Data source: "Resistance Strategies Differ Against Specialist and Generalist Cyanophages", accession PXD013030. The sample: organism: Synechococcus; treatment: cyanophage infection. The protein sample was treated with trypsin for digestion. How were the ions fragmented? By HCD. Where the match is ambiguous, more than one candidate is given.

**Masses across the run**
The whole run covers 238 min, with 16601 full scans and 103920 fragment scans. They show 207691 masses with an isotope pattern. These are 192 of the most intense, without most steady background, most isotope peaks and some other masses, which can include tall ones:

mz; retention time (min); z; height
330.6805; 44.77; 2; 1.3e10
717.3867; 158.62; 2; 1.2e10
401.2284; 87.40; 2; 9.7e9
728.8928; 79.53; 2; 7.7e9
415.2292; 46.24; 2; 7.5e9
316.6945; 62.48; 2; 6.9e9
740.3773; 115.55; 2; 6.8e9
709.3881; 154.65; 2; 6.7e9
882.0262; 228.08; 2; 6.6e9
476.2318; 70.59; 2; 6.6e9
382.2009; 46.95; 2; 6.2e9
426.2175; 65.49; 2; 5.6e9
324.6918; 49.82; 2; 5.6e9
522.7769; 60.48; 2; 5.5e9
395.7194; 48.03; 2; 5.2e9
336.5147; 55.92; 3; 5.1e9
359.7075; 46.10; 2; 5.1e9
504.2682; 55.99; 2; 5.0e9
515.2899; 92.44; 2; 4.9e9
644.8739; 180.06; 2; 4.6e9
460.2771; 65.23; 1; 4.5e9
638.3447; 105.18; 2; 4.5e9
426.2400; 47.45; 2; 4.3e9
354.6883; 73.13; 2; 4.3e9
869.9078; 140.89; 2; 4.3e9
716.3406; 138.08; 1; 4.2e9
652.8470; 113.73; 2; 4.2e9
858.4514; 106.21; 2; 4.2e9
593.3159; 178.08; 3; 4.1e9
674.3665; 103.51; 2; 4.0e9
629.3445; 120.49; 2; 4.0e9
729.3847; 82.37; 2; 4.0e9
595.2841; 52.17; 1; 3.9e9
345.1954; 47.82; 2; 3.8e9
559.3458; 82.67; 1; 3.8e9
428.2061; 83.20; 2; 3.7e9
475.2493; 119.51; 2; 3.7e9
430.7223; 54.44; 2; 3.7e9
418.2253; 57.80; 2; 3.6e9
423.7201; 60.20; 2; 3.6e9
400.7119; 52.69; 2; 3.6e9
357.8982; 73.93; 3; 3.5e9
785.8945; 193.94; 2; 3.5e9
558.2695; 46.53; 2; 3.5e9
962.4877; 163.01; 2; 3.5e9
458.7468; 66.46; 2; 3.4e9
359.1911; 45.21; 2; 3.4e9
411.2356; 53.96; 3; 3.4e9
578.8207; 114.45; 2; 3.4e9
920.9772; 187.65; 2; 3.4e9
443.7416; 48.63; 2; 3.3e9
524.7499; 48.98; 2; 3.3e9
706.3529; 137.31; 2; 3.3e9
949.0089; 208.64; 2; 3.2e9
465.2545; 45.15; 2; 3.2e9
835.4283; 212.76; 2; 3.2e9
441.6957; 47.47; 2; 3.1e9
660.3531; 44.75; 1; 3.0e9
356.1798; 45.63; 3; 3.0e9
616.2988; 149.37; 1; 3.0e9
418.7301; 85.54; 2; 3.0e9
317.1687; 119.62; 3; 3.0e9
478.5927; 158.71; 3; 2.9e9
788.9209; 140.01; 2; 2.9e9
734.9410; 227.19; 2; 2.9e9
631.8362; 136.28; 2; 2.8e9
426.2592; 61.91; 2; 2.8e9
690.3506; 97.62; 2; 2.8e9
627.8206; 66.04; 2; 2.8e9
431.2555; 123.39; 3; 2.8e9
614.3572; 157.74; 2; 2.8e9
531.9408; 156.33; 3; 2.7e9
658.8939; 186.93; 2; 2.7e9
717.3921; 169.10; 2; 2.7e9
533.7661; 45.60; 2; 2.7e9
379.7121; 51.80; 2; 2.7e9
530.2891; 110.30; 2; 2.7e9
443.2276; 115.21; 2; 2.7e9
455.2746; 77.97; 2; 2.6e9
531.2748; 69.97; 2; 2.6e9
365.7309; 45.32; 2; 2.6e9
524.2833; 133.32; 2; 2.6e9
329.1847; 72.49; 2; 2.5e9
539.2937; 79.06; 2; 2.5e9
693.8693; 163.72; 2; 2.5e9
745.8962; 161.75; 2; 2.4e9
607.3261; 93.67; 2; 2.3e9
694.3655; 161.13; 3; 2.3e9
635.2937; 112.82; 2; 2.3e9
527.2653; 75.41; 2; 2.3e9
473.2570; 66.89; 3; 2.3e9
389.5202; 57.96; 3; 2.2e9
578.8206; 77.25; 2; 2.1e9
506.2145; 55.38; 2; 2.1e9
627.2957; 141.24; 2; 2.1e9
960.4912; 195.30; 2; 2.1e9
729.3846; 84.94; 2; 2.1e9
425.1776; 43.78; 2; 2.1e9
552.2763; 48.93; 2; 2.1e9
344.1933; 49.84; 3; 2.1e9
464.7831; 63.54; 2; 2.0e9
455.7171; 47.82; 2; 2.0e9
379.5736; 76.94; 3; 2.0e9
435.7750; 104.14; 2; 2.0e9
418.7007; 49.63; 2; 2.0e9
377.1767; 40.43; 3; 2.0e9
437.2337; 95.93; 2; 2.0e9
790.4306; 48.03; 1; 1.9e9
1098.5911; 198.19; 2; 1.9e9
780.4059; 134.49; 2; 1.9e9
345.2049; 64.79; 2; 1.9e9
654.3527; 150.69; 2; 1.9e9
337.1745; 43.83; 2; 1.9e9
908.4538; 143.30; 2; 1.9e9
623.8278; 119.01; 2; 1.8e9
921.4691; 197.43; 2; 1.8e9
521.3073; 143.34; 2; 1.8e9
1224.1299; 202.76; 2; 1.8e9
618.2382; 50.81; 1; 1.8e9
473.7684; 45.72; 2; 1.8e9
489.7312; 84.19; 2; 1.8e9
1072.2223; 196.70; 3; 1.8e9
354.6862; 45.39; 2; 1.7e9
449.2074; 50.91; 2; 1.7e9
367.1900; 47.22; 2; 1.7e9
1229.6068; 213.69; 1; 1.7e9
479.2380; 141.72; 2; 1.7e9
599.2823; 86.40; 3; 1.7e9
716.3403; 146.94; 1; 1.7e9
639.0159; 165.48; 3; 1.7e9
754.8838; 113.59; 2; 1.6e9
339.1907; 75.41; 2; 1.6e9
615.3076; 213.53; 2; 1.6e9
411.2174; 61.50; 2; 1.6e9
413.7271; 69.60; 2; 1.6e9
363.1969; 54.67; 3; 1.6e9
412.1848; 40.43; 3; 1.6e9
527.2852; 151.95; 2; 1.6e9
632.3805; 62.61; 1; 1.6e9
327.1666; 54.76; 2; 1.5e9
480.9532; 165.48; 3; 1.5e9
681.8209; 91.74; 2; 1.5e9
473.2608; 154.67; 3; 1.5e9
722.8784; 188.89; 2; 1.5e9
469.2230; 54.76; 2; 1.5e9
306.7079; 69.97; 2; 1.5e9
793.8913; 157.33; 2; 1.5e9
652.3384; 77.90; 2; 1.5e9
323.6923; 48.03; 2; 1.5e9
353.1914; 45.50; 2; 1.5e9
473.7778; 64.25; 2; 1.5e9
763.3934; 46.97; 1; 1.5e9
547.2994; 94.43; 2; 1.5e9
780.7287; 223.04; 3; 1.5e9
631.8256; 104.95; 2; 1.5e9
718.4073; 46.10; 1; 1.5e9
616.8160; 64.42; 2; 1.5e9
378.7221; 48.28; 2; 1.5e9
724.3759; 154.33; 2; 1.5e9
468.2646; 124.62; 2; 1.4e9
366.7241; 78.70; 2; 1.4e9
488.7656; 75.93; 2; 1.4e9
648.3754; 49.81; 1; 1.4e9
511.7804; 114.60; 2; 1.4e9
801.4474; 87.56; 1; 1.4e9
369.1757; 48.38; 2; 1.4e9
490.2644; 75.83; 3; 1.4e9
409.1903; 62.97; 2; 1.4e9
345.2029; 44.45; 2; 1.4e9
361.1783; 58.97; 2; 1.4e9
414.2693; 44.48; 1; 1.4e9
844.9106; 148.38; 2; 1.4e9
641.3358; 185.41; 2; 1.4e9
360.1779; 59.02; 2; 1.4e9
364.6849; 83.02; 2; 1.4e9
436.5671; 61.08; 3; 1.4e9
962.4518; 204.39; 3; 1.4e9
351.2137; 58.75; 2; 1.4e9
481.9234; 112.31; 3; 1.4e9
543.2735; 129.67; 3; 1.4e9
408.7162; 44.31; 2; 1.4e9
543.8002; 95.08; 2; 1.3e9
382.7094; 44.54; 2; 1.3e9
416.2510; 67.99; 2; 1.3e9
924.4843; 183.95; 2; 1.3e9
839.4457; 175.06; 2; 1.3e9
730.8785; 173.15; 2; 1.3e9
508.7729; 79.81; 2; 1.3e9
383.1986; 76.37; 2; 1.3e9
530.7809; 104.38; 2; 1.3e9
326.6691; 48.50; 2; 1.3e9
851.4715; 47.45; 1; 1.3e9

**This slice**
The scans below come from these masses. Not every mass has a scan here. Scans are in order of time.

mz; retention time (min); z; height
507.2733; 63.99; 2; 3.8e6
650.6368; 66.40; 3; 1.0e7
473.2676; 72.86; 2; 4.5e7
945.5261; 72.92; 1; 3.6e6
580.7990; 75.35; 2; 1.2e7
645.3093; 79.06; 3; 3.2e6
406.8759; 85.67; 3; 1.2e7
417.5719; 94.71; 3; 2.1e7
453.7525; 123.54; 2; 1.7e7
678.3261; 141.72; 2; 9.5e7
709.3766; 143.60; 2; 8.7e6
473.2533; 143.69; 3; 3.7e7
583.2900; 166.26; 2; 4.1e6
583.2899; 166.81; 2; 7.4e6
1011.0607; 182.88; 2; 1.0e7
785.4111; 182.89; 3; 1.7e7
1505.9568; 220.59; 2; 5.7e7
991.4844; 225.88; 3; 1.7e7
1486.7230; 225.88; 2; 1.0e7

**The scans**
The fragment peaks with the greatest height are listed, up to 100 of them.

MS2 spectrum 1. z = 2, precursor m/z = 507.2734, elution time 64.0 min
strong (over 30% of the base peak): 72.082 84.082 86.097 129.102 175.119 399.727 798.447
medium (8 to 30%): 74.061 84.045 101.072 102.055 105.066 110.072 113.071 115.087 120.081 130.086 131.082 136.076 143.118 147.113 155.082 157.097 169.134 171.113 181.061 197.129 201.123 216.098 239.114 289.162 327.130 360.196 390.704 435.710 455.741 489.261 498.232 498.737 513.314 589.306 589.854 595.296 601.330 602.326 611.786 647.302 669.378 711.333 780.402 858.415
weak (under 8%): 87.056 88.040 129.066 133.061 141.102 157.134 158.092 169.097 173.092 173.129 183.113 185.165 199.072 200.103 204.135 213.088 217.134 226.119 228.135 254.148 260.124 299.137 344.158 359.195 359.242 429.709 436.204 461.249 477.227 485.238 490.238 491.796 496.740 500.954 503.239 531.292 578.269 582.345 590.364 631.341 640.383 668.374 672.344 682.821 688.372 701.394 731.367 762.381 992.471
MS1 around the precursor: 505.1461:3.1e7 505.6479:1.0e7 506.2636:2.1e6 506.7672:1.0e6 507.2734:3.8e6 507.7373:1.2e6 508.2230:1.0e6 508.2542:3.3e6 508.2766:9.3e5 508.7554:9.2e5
Match: SQPVAGDAIR, probability 0.99
Fragment matches: [(72.082, "V immonium"), (84.045, "Q-17 immonium"), (86.097, "L/I immonium"), (88.040, "D immonium"), (101.072, "Q immonium"), (158.092, "y1-17"), (175.119, "y1"), (199.072, "b2-17"), (216.098, "b2"), (228.135, "internal VAG"), (359.242, "y3"), (399.727, "y8(2+)"), (531.292, "y5"), (602.326, "y6"), (701.394, "y7"), (798.447, "y8")]

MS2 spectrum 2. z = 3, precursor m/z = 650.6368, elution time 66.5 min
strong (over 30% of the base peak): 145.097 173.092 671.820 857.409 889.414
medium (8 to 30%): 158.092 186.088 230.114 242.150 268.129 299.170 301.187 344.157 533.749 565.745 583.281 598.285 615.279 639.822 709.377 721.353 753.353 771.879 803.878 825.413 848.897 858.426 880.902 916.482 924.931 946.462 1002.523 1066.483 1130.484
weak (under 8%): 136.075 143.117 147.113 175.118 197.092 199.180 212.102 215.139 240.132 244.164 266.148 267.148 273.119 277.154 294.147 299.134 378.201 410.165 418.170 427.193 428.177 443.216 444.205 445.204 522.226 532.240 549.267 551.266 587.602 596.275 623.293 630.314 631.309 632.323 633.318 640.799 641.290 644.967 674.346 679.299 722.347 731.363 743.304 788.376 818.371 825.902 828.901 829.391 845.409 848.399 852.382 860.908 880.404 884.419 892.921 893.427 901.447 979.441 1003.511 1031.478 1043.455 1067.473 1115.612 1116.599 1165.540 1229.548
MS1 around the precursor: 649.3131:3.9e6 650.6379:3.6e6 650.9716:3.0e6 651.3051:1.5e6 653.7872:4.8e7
Match: TAGNTYLVSGKDM[Oxidation]SSQM[Oxidation]K, probability 0.99
Fragment matches: [(136.075, "Y immonium"), (145.097, "a2"), (147.113, "y1"), (173.092, "b2"), (212.102, "b3-18"), (230.114, "b3"), (273.119, "internal GNT"), (277.154, "internal YL"), (294.147, "y2"), (344.157, "b4"), (378.201, "internal TYL"), (427.193, "b5-18"), (428.177, "b5-17"), (445.204, "b5"), (522.226, "y9(2+)"), (533.749, "y10-64(2+)"), (565.745, "y10(2+)"), (583.281, "y11-64(2+)"), (596.275, "y5"), (615.279, "y11(2+)"), (639.822, "y12-64(2+)"), (644.967, "precursor-17(3+)"), (671.820, "y12(2+)"), (721.353, "b7"), (743.304, "y6"), (753.353, "y13(2+)"), (771.879, "y14-64(2+)"), (803.878, "y14(2+)"), (828.901, "y15-64(2+)"), (852.382, "y15-17(2+)"), (857.409, "y16-64(2+)"), (860.908, "y15(2+)"), (880.404, "y16-18(2+)"), (880.902, "y16-17(2+)"), (889.414, "y16(2+)"), (924.931, "y17(2+)"), (946.462, "b10-18"), (1043.455, "y9"), (1066.483, "y10-64"), (1130.484, "y10"), (1229.548, "y11")]

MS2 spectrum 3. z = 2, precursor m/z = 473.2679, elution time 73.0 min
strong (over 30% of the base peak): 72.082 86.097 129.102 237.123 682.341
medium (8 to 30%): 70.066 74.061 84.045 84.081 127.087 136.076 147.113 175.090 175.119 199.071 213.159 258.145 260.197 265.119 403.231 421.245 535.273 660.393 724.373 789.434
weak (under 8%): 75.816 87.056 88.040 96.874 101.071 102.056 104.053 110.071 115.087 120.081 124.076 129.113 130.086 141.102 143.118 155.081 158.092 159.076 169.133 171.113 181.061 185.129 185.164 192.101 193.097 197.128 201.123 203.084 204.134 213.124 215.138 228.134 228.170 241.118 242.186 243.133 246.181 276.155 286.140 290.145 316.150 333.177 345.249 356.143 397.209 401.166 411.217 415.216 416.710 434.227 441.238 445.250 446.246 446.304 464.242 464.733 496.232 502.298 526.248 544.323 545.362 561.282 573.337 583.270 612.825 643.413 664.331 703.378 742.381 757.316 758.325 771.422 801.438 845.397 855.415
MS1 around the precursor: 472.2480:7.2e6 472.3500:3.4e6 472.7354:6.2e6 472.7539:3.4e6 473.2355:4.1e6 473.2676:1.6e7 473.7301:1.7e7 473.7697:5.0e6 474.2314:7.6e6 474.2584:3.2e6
Match: [Carbamidomethyl]-VEDVTVVK, probability 0.90
Fragment matches: [(72.082, "V immonium"), (74.061, "T immonium"), (84.045, "E-18 immonium"), (84.081, "K-17 immonium"), (88.040, "D immonium"), (102.056, "E immonium"), (129.102, "a1"), (130.086, "y1-17"), (147.113, "y1"), (215.138, "y4-17(2+)"), (228.170, "y2-18"), (246.181, "y2"), (258.145, "a2"), (286.140, "b2"), (316.150, "internal DVT"), (345.249, "y3"), (401.166, "b3"), (415.216, "internal DVTV"), (545.362, "y5"), (583.270, "b5-18"), (660.393, "y6"), (682.341, "b6-18"), (771.422, "y7-18"), (789.434, "y7")]

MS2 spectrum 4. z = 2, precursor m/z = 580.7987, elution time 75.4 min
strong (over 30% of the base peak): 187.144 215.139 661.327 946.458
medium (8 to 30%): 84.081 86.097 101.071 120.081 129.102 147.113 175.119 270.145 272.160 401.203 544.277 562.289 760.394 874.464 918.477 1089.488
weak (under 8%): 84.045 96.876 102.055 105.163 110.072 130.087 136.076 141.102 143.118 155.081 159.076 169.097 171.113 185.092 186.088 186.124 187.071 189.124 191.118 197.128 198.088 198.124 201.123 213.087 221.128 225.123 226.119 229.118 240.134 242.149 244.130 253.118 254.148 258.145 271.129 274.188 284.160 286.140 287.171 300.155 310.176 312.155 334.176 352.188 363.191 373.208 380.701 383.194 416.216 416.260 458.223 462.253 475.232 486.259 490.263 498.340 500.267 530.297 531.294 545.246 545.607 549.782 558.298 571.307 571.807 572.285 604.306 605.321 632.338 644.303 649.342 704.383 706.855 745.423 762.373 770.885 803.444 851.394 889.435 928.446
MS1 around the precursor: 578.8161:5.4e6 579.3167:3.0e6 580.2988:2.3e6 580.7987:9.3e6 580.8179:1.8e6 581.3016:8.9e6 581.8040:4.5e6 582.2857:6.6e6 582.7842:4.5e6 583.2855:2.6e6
Match: TLGEVGNSEVR, probability 0.99
Fragment matches: [(84.045, "E-18 immonium"), (86.097, "L/I immonium"), (102.055, "E immonium"), (143.118, "internal LG-28"), (159.076, "internal GE-28"), (171.113, "internal LG"), (175.119, "y1"), (187.071, "internal GE"), (187.144, "a2"), (197.128, "b2-18"), (201.123, "internal EV-28"), (215.139, "b2"), (229.118, "internal EV"), (254.148, "b3-18"), (272.160, "b3"), (274.188, "y2"), (286.140, "internal GEV"), (300.155, "internal LGE"), (373.208, "a4"), (380.701, "y7(2+)"), (383.194, "b4-18"), (401.203, "b4"), (490.263, "y4"), (500.267, "b5"), (572.285, "precursor-17(2+)"), (604.306, "y5"), (644.303, "y6-17"), (661.327, "y6"), (760.394, "y7"), (889.435, "y8"), (928.446, "y9-18"), (946.458, "y9")]

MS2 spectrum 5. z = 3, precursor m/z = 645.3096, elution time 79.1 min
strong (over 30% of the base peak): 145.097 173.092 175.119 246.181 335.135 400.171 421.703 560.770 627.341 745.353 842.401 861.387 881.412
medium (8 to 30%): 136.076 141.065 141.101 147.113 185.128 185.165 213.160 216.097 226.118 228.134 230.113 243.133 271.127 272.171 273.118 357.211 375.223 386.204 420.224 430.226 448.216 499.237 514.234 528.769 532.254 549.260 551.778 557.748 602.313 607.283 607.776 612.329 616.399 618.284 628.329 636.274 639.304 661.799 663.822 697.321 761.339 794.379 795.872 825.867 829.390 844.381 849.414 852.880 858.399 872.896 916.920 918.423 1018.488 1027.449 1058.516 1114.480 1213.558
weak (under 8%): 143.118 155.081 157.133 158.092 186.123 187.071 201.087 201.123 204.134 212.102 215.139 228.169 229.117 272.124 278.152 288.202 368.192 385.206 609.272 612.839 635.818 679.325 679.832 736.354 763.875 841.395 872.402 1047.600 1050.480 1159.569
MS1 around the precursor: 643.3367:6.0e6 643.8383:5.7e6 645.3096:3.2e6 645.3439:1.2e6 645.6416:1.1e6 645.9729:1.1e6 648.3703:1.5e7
Compared with scan 2, this peptide measures about 15.98 Da lighter. The peaks in common include that scan's b2, b3 and y1. Shifted by that mass, divided by the ion's charge: that scan's y9(2+) to 514.234, y10 to 1114.480, y10(2+) to 557.748, y11 to 1213.558, y11(2+) to 607.283.
Match: TAGNTYLVSGKDM[Oxidation]SSQMK, probability 0.85 or none of these, probability 0.15
Fragment matches: [(136.076, "Y immonium"), (145.097, "a2"), (147.113, "y1"), (155.081, "b2-18"), (173.092, "b2"), (212.102, "b3-18"), (230.113, "b3"), (273.118, "internal GNT"), (278.152, "y2"), (357.211, "internal LVSG"), (514.234, "y9(2+)"), (557.748, "y10(2+)"), (607.283, "y11(2+)"), (639.304, "precursor-18(3+)"), (663.822, "y12(2+)"), (736.354, "y13-18(2+)"), (745.353, "y13(2+)"), (763.875, "y14-64(2+)"), (795.872, "y14(2+)"), (844.381, "y15-17(2+)"), (849.414, "y16-64(2+)"), (872.402, "y16-18(2+)"), (872.896, "y16-17(2+)"), (881.412, "y16(2+)"), (916.920, "y17(2+)"), (1027.449, "y9"), (1050.480, "y10-64"), (1114.480, "y10"), (1213.558, "y11")]

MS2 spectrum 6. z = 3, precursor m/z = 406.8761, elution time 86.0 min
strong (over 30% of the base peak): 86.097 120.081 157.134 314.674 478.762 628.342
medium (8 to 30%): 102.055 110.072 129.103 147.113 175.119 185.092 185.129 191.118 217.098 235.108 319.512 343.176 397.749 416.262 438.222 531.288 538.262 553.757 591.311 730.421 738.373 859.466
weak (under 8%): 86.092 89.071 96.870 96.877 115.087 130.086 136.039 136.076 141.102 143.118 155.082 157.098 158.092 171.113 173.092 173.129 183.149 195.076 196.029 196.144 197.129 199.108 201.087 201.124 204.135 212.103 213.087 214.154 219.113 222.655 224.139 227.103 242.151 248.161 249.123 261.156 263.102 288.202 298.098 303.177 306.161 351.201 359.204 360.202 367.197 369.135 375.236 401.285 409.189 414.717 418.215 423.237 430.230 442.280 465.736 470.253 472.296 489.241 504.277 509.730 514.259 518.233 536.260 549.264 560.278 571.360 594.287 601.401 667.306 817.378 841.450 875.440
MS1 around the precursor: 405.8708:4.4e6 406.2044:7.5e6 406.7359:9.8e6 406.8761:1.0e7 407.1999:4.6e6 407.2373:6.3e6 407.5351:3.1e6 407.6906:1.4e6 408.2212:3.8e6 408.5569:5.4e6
Match: FDPEAIRNEK, probability 0.90
Fragment matches: [(86.097, "L/I immonium"), (102.055, "E immonium"), (120.081, "F immonium"), (129.103, "y1-18"), (130.086, "y1-17"), (147.113, "y1"), (235.108, "a2"), (263.102, "b2"), (319.512, "y8(3+)"), (470.253, "y8-17(2+)"), (478.762, "y8(2+)"), (730.421, "y6"), (841.450, "y7-18"), (859.466, "y7")]
Another precursor seems to contribute: IAC[Carbamidomethyl]HFSELSR [z=3] - y1 175.119, b2 185.129, y3 375.236, y4 504.277, y5 591.311, y7 875.440

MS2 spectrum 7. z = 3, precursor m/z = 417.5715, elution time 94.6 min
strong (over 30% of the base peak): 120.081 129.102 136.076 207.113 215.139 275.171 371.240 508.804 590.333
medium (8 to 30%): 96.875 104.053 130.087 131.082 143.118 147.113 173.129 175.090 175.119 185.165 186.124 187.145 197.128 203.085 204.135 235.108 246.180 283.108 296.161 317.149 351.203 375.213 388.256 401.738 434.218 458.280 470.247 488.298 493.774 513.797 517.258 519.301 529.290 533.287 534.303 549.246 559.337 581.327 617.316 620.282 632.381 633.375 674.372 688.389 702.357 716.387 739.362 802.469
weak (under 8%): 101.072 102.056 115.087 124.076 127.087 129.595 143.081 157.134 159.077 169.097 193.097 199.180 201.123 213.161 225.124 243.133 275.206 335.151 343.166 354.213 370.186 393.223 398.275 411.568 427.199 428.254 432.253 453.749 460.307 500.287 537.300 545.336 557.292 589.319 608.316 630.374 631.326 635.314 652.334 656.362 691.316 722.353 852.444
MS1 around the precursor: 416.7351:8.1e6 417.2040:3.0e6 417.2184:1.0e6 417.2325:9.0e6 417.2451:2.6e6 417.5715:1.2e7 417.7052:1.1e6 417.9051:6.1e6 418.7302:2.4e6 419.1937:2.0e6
Match: AYTLKEEGIVK, probability 0.99
Fragment matches: [(102.056, "E immonium"), (129.102, "y1-18"), (130.087, "y1-17"), (136.076, "Y immonium"), (147.113, "y1"), (207.113, "a2"), (235.108, "b2"), (246.180, "y2"), (393.223, "y7-17(2+)"), (398.275, "y4-18"), (401.738, "y7(2+)"), (411.568, "precursor-18(3+)"), (458.280, "y8(2+)"), (500.287, "y9-17(2+)"), (508.804, "y9(2+)"), (545.336, "y5"), (581.327, "y10-18(2+)"), (590.333, "y10(2+)"), (656.362, "y6-18"), (674.372, "y6"), (802.469, "y7")]

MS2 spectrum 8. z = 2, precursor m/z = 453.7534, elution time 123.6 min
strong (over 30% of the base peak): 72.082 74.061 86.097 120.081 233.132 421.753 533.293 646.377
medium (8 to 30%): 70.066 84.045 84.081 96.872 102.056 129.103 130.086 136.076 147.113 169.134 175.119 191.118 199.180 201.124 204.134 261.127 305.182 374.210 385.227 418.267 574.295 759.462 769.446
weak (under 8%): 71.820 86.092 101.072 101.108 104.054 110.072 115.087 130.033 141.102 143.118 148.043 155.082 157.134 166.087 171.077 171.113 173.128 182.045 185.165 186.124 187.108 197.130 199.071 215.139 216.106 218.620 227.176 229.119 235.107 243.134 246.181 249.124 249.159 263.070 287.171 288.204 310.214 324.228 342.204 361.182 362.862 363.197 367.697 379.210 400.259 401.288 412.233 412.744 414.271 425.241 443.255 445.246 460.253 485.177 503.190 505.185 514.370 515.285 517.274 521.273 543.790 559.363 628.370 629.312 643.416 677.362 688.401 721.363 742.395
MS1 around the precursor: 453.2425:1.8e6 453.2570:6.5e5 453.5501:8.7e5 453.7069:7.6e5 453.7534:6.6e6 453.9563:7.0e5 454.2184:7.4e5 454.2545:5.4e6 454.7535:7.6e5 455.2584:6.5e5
Match: M[Oxidation]LLDLTGK, probability 0.99
Fragment matches: [(74.061, "T immonium"), (84.081, "K-17 immonium"), (86.097, "L/I immonium"), (101.108, "K immonium"), (104.054, "M immonium"), (129.103, "y1-18"), (130.086, "y1-17"), (147.113, "y1"), (186.124, "y2-18"), (187.108, "y2-17"), (197.130, "b2-64"), (201.124, "y4-17(2+)"), (204.134, "y2"), (233.132, "a2"), (261.127, "b2"), (287.171, "y3-18"), (305.182, "y3"), (310.214, "b3-64"), (342.204, "internal LLD"), (374.210, "b3"), (400.259, "y4-18"), (418.267, "y4"), (421.753, "precursor-64(2+)"), (425.241, "b4-64"), (515.285, "y5-18"), (533.293, "y5"), (628.370, "y6-18"), (646.377, "y6"), (759.462, "y7")]

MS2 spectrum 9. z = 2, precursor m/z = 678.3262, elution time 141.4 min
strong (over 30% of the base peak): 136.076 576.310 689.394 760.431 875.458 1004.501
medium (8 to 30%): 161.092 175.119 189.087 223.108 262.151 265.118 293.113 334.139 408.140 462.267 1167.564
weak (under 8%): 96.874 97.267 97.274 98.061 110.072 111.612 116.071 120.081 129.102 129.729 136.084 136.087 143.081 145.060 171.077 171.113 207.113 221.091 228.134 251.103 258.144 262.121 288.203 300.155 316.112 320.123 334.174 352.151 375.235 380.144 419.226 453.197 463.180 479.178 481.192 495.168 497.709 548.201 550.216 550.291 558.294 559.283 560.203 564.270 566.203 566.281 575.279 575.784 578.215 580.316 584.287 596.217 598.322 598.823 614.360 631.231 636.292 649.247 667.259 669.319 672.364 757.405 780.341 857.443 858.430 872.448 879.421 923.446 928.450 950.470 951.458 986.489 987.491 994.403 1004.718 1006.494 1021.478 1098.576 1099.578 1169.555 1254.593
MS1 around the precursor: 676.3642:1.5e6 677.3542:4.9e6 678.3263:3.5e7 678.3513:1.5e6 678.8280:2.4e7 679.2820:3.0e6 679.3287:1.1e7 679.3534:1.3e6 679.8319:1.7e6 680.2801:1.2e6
Match: TSYEDAINSLSR, probability 0.99
Fragment matches: [(136.076, "Y immonium"), (161.092, "a2"), (171.077, "b2-18"), (175.119, "y1"), (189.087, "b2"), (223.108, "internal SY-28"), (228.134, "internal IN"), (251.103, "internal SY"), (262.151, "y2"), (265.118, "internal YE-28"), (293.113, "internal YE"), (300.155, "internal DAI"), (316.112, "internal EDA"), (334.139, "b3-18"), (352.151, "b3"), (375.235, "y3"), (380.144, "internal SYE"), (408.140, "internal YED"), (453.197, "a4"), (462.267, "y4"), (463.180, "b4-18"), (479.178, "internal YEDA"), (481.192, "b4"), (558.294, "y5-18"), (559.283, "y5-17"), (575.279, "y10-18(2+)"), (575.784, "y10-18(2+) isotope"), (576.310, "y5"), (584.287, "y10(2+)"), (596.217, "b5"), (649.247, "b6-18"), (667.259, "b6"), (669.319, "precursor-18(2+)"), (672.364, "y6-17"), (689.394, "y6"), (760.431, "y7"), (780.341, "b7"), (857.443, "y8-18"), (858.430, "y8-17"), (875.458, "y8"), (986.489, "y9-18"), (987.491, "y9-18 isotope"), (1004.501, "y9"), (1167.564, "y10"), (1254.593, "y11")]

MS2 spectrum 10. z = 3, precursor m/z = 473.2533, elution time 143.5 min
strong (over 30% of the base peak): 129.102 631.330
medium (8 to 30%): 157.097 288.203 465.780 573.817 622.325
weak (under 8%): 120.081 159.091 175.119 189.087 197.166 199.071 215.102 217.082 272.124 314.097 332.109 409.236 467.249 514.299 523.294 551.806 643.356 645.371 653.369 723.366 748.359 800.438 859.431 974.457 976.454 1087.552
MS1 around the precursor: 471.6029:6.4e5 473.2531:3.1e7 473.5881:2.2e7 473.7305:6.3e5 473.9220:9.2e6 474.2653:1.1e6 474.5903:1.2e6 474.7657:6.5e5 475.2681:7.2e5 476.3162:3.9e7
Match: GVDTDLFRPELR, probability 0.99
Fragment matches: [(120.081, "F immonium"), (129.102, "a2"), (157.097, "b2"), (175.119, "y1"), (189.087, "internal DT-28"), (199.071, "internal DT-18"), (215.102, "internal VD"), (217.082, "internal DT"), (272.124, "b3"), (288.203, "y2"), (314.097, "internal DTD-18"), (332.109, "internal DTD"), (409.236, "y6(2+)"), (465.780, "y7(2+)"), (467.249, "precursor-18(3+)"), (514.299, "y4"), (523.294, "y8(2+)"), (573.817, "y9(2+)"), (622.325, "b11(2+)"), (631.330, "y10(2+)"), (653.369, "y5-17"), (800.438, "y6-17")]

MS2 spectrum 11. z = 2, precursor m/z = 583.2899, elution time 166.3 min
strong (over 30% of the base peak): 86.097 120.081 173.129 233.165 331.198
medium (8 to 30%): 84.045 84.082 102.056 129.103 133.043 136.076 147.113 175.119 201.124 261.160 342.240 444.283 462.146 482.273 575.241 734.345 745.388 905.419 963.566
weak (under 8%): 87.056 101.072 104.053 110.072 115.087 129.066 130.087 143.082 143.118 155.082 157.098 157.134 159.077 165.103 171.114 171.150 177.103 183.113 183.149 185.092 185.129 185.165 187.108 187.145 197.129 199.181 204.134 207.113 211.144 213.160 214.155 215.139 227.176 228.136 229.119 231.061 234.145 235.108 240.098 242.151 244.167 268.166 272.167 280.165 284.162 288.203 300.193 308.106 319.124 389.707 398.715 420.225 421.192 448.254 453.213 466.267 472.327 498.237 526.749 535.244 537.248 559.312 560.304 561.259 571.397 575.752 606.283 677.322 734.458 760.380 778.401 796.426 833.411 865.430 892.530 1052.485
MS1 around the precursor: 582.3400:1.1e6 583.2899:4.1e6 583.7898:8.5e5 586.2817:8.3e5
Match: LFC[Carbamidomethyl]WDIPSK, probability 0.99
Fragment matches: [(84.082, "K-17 immonium"), (86.097, "L/I immonium"), (120.081, "F immonium"), (129.103, "y1-18"), (130.087, "y1-17"), (133.043, "C(cam) immonium"), (147.113, "y1"), (233.165, "a2"), (234.145, "y2"), (261.160, "b2"), (331.198, "y3"), (421.192, "b3"), (444.283, "y4"), (453.213, "y7(2+)"), (462.146, "internal C[Carbamidomethyl]WD"), (526.749, "y8(2+)"), (559.312, "y5"), (745.388, "y6"), (905.419, "y7"), (1052.485, "y8")]

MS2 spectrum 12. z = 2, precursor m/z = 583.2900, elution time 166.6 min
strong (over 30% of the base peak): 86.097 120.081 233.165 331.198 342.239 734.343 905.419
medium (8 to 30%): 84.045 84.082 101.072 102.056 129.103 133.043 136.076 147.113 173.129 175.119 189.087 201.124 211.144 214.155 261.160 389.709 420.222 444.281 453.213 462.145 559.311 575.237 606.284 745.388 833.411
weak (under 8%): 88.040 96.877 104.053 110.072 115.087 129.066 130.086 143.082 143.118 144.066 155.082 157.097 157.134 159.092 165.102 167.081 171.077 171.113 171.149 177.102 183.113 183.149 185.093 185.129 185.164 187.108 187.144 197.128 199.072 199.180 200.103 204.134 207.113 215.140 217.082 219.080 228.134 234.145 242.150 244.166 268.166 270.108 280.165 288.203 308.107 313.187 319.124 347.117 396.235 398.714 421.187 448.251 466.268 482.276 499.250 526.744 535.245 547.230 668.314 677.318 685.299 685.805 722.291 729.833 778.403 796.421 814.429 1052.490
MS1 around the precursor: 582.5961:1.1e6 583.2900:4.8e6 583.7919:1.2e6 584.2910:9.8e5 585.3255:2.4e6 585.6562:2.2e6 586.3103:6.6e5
Same precursor as scan 11 and at about the same time. Shared peaks include that scan's y3, y4, y5, y6, y7, y7(2+), y8 and y8(2+).
Match: LFC[Carbamidomethyl]WDIPSK, probability 0.99
Fragment matches: [(84.082, "K-17 immonium"), (86.097, "L/I immonium"), (88.040, "D immonium"), (120.081, "F immonium"), (129.103, "y1-18"), (130.086, "y1-17"), (133.043, "C(cam) immonium"), (147.113, "y1"), (157.097, "internal PS-28"), (159.092, "W immonium"), (167.081, "internal PS-18"), (183.149, "internal IP-28"), (185.093, "internal PS"), (211.144, "internal IP"), (233.165, "a2"), (234.145, "y2"), (261.160, "b2"), (308.107, "internal FC[Carbamidomethyl]"), (313.187, "y3-18"), (319.124, "internal C[Carbamidomethyl]W-28"), (331.198, "y3"), (347.117, "internal C[Carbamidomethyl]W"), (421.187, "b3"), (444.281, "y4"), (453.213, "y7(2+)"), (462.145, "internal C[Carbamidomethyl]WD"), (526.744, "y8(2+)"), (559.311, "y5"), (722.291, "b5"), (745.388, "y6"), (905.419, "y7"), (1052.490, "y8")]

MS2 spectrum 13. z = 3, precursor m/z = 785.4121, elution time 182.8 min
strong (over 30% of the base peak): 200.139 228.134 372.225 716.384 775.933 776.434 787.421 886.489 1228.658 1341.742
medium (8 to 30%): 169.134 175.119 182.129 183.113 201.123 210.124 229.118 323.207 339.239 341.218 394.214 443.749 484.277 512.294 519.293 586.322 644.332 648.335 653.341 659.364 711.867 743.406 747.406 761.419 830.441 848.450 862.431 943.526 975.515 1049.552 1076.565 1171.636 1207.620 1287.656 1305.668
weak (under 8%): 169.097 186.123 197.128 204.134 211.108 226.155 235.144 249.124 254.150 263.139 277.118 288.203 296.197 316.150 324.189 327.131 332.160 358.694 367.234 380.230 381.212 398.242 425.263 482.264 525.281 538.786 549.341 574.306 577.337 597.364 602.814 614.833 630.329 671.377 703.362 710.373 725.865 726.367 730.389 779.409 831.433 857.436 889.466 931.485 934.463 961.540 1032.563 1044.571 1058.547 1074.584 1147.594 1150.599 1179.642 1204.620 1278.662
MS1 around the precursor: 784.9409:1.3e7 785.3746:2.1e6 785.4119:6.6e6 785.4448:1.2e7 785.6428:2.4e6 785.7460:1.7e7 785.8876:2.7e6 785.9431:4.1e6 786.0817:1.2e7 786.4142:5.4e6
Match: EVYK[Carbamidomethyl]ALSIDAGTYVAGFSHLR, probability 0.70 or none of these, probability 0.30
Fragment matches: [(175.119, "y1"), (201.123, "a2"), (211.108, "b2-18"), (228.134, "internal VAG"), (229.118, "b2"), (235.144, "internal VY-28"), (263.139, "internal VY"), (288.203, "y2"), (316.150, "internal SID"), (358.694, "y6(2+)"), (381.212, "b6(2+)"), (394.214, "y7(2+)"), (425.263, "y3"), (443.749, "y8(2+)"), (512.294, "y4"), (519.293, "internal VYK[Carbamidomethyl]A"), (525.281, "y9(2+)"), (538.786, "b9(2+)"), (574.306, "b10(2+)"), (602.814, "b11(2+)"), (630.329, "b5-18"), (644.332, "b12-18(2+)"), (648.335, "b5"), (653.341, "b12(2+)"), (659.364, "y5"), (716.384, "y6"), (725.865, "b13-18(2+)"), (726.367, "b13-18(2+) isotope"), (743.406, "b6-18"), (761.419, "b6"), (779.409, "precursor-18(3+)"), (787.421, "y7"), (830.441, "b7-18"), (831.433, "b7-17"), (848.450, "b7"), (886.489, "y8"), (889.466, "y17(2+)"), (943.526, "b8-18"), (961.540, "b8"), (1049.552, "y9"), (1058.547, "b9-18"), (1076.565, "b9"), (1147.594, "b10"), (1150.599, "y10"), (1204.620, "b11"), (1207.620, "y11"), (1278.662, "y12"), (1287.656, "b12-18"), (1305.668, "b12")]

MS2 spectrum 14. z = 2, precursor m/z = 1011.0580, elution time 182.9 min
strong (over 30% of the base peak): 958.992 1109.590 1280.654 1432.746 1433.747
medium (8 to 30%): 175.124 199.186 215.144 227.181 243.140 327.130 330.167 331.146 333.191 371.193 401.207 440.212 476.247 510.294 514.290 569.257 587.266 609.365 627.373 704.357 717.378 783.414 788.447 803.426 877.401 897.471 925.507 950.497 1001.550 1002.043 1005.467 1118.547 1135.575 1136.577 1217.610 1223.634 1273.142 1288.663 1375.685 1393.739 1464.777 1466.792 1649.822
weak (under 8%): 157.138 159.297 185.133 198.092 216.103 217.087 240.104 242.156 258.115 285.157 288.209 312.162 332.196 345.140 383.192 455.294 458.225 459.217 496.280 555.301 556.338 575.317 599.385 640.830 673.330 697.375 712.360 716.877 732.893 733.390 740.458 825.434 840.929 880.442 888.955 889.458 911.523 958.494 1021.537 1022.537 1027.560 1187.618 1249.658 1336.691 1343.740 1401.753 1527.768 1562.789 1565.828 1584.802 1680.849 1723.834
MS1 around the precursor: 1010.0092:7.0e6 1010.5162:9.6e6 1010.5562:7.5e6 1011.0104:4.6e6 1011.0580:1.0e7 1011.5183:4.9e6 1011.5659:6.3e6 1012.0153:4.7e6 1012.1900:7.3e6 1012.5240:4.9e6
Match: LILDTAIGNPSHC[Carbamidomethyl]LNLLR selected as M+1, probability 0.99
Fragment matches: [(285.157, "internal IGN"), (330.167, "internal LDT"), (401.207, "internal LDTA"), (555.301, "y9(2+)"), (556.338, "b5"), (609.365, "b6-18"), (627.373, "b6"), (640.830, "y11(2+)"), (697.375, "y12(2+)"), (732.893, "y13(2+)"), (733.390, "y13(2+) isotope"), (740.458, "b7"), (783.414, "y14(2+)"), (788.447, "y6"), (840.929, "y15(2+)"), (888.955, "y16-17(2+)"), (889.458, "y16-17(2+) isotope"), (897.471, "y16(2+)"), (911.523, "b9"), (925.507, "y7"), (1001.550, "precursor-18(2+)"), (1002.043, "precursor-17(2+)"), (1109.590, "y9"), (1223.634, "y10"), (1280.654, "y11"), (1393.739, "y12"), (1464.777, "y13"), (1565.828, "y14"), (1680.849, "y15")]

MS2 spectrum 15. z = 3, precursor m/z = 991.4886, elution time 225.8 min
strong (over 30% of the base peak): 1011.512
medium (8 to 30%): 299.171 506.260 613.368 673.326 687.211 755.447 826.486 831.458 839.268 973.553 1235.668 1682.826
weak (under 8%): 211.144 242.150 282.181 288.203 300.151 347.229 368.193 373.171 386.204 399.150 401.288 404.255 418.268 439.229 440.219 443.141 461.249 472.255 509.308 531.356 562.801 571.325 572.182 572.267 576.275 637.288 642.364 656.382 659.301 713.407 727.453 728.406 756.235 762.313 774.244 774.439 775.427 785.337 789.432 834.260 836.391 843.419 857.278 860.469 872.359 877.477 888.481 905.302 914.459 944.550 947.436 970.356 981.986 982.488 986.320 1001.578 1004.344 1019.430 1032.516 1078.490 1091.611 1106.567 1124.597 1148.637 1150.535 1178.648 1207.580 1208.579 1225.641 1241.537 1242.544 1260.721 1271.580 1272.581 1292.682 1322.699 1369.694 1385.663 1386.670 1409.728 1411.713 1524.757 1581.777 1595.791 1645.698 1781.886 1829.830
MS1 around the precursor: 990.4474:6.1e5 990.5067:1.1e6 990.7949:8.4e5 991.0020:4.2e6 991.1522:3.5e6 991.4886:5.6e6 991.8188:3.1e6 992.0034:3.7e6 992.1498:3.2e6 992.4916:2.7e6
Match: ALPLGGFVAFPDDDEDSTIPADDPDLLR selected as M+1, probability 0.90
Fragment matches: [(211.144, "internal LP"), (282.181, "b3"), (288.203, "y2"), (399.150, "internal PADD"), (401.288, "y3"), (443.141, "internal PDDD"), (472.255, "internal PLGGF"), (506.260, "y9(2+)"), (509.308, "b6"), (562.801, "y10(2+)"), (571.325, "internal PLGGFV"), (572.182, "internal PDDDE"), (613.368, "y5"), (656.382, "b7"), (687.211, "internal PDDDED"), (727.453, "a8"), (755.447, "b8"), (826.486, "b9"), (836.391, "y15(2+)"), (843.419, "y7"), (914.459, "y8"), (973.553, "b10"), (1011.512, "y9"), (1124.597, "y10"), (1225.641, "y11"), (1829.830, "b18-18")]

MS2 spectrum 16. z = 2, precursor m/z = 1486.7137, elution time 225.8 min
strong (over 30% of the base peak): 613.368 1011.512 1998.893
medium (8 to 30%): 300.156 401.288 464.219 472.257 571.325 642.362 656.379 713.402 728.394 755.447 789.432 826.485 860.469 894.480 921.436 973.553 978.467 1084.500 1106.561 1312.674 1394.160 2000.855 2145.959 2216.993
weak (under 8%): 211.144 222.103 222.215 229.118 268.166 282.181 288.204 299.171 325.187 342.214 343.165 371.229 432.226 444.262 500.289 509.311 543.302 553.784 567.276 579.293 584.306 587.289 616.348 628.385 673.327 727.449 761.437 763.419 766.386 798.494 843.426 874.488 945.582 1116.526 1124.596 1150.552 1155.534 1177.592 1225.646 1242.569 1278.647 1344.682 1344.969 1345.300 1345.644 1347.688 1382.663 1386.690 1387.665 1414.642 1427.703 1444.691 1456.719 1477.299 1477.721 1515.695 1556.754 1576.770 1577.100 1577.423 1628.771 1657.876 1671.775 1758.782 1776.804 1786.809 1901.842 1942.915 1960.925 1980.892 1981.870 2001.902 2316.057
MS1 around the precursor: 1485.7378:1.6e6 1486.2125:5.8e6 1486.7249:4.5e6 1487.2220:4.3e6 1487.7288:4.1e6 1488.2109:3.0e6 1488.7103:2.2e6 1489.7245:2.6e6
Match: ALPLGGFVAFPDDDEDSTIPADDPDLLR selected as M+1, probability 0.99
Fragment matches: [(211.144, "internal LP"), (229.118, "internal DL"), (268.166, "internal PLG"), (282.181, "b3"), (288.204, "y2"), (325.187, "internal PLGG"), (401.288, "y3"), (472.257, "internal PLGGF"), (509.311, "b6"), (571.325, "internal PLGGFV"), (613.368, "y5"), (628.385, "a7"), (656.379, "b7"), (727.449, "a8"), (728.394, "y6"), (755.447, "b8"), (798.494, "a9"), (826.485, "b9"), (843.426, "y7"), (973.553, "b10"), (1011.512, "y9"), (1124.596, "y10"), (1225.646, "y11"), (1312.674, "y12"), (1345.644, "y25(2+)"), (1394.160, "y26(2+)"), (1427.703, "y13"), (1477.721, "precursor-17(2+)"), (1556.754, "y14"), (1671.775, "y15"), (1786.809, "y16"), (1901.842, "y17"), (1942.915, "b19-18"), (1960.925, "b19"), (1980.892, "y18-18"), (1981.870, "y18-17"), (1998.893, "y18"), (2145.959, "y19"), (2216.993, "y20"), (2316.057, "y21")]

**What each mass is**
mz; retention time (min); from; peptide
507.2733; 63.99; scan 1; SQPVAGDAIR
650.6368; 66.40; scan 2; TAGNTYLVSGKDM[Oxidation]SSQM[Oxidation]K
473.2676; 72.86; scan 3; [Carbamidomethyl]-VEDVTVVK
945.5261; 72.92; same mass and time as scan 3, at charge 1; [Carbamidomethyl]-VEDVTVVK
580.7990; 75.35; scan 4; TLGEVGNSEVR
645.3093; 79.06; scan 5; TAGNTYLVSGKDM[Oxidation]SSQMK
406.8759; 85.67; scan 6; FDPEAIRNEK
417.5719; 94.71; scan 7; AYTLKEEGIVK
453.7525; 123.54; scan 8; M[Oxidation]LLDLTGK
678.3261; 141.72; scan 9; TSYEDAINSLSR
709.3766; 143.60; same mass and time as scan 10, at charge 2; GVDTDLFRPELR
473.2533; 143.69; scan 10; GVDTDLFRPELR
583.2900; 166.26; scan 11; LFC[Carbamidomethyl]WDIPSK
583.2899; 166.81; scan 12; LFC[Carbamidomethyl]WDIPSK
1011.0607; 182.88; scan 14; LILDTAIGNPSHC[Carbamidomethyl]LNLLR selected as M+1
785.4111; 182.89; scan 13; EVYK[Carbamidomethyl]ALSIDAGTYVAGFSHLR (uncertain)
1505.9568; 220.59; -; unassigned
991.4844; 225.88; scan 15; ALPLGGFVAFPDDDEDSTIPADDPDLLR selected as M+1
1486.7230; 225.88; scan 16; ALPLGGFVAFPDDDEDSTIPADDPDLLR selected as M+1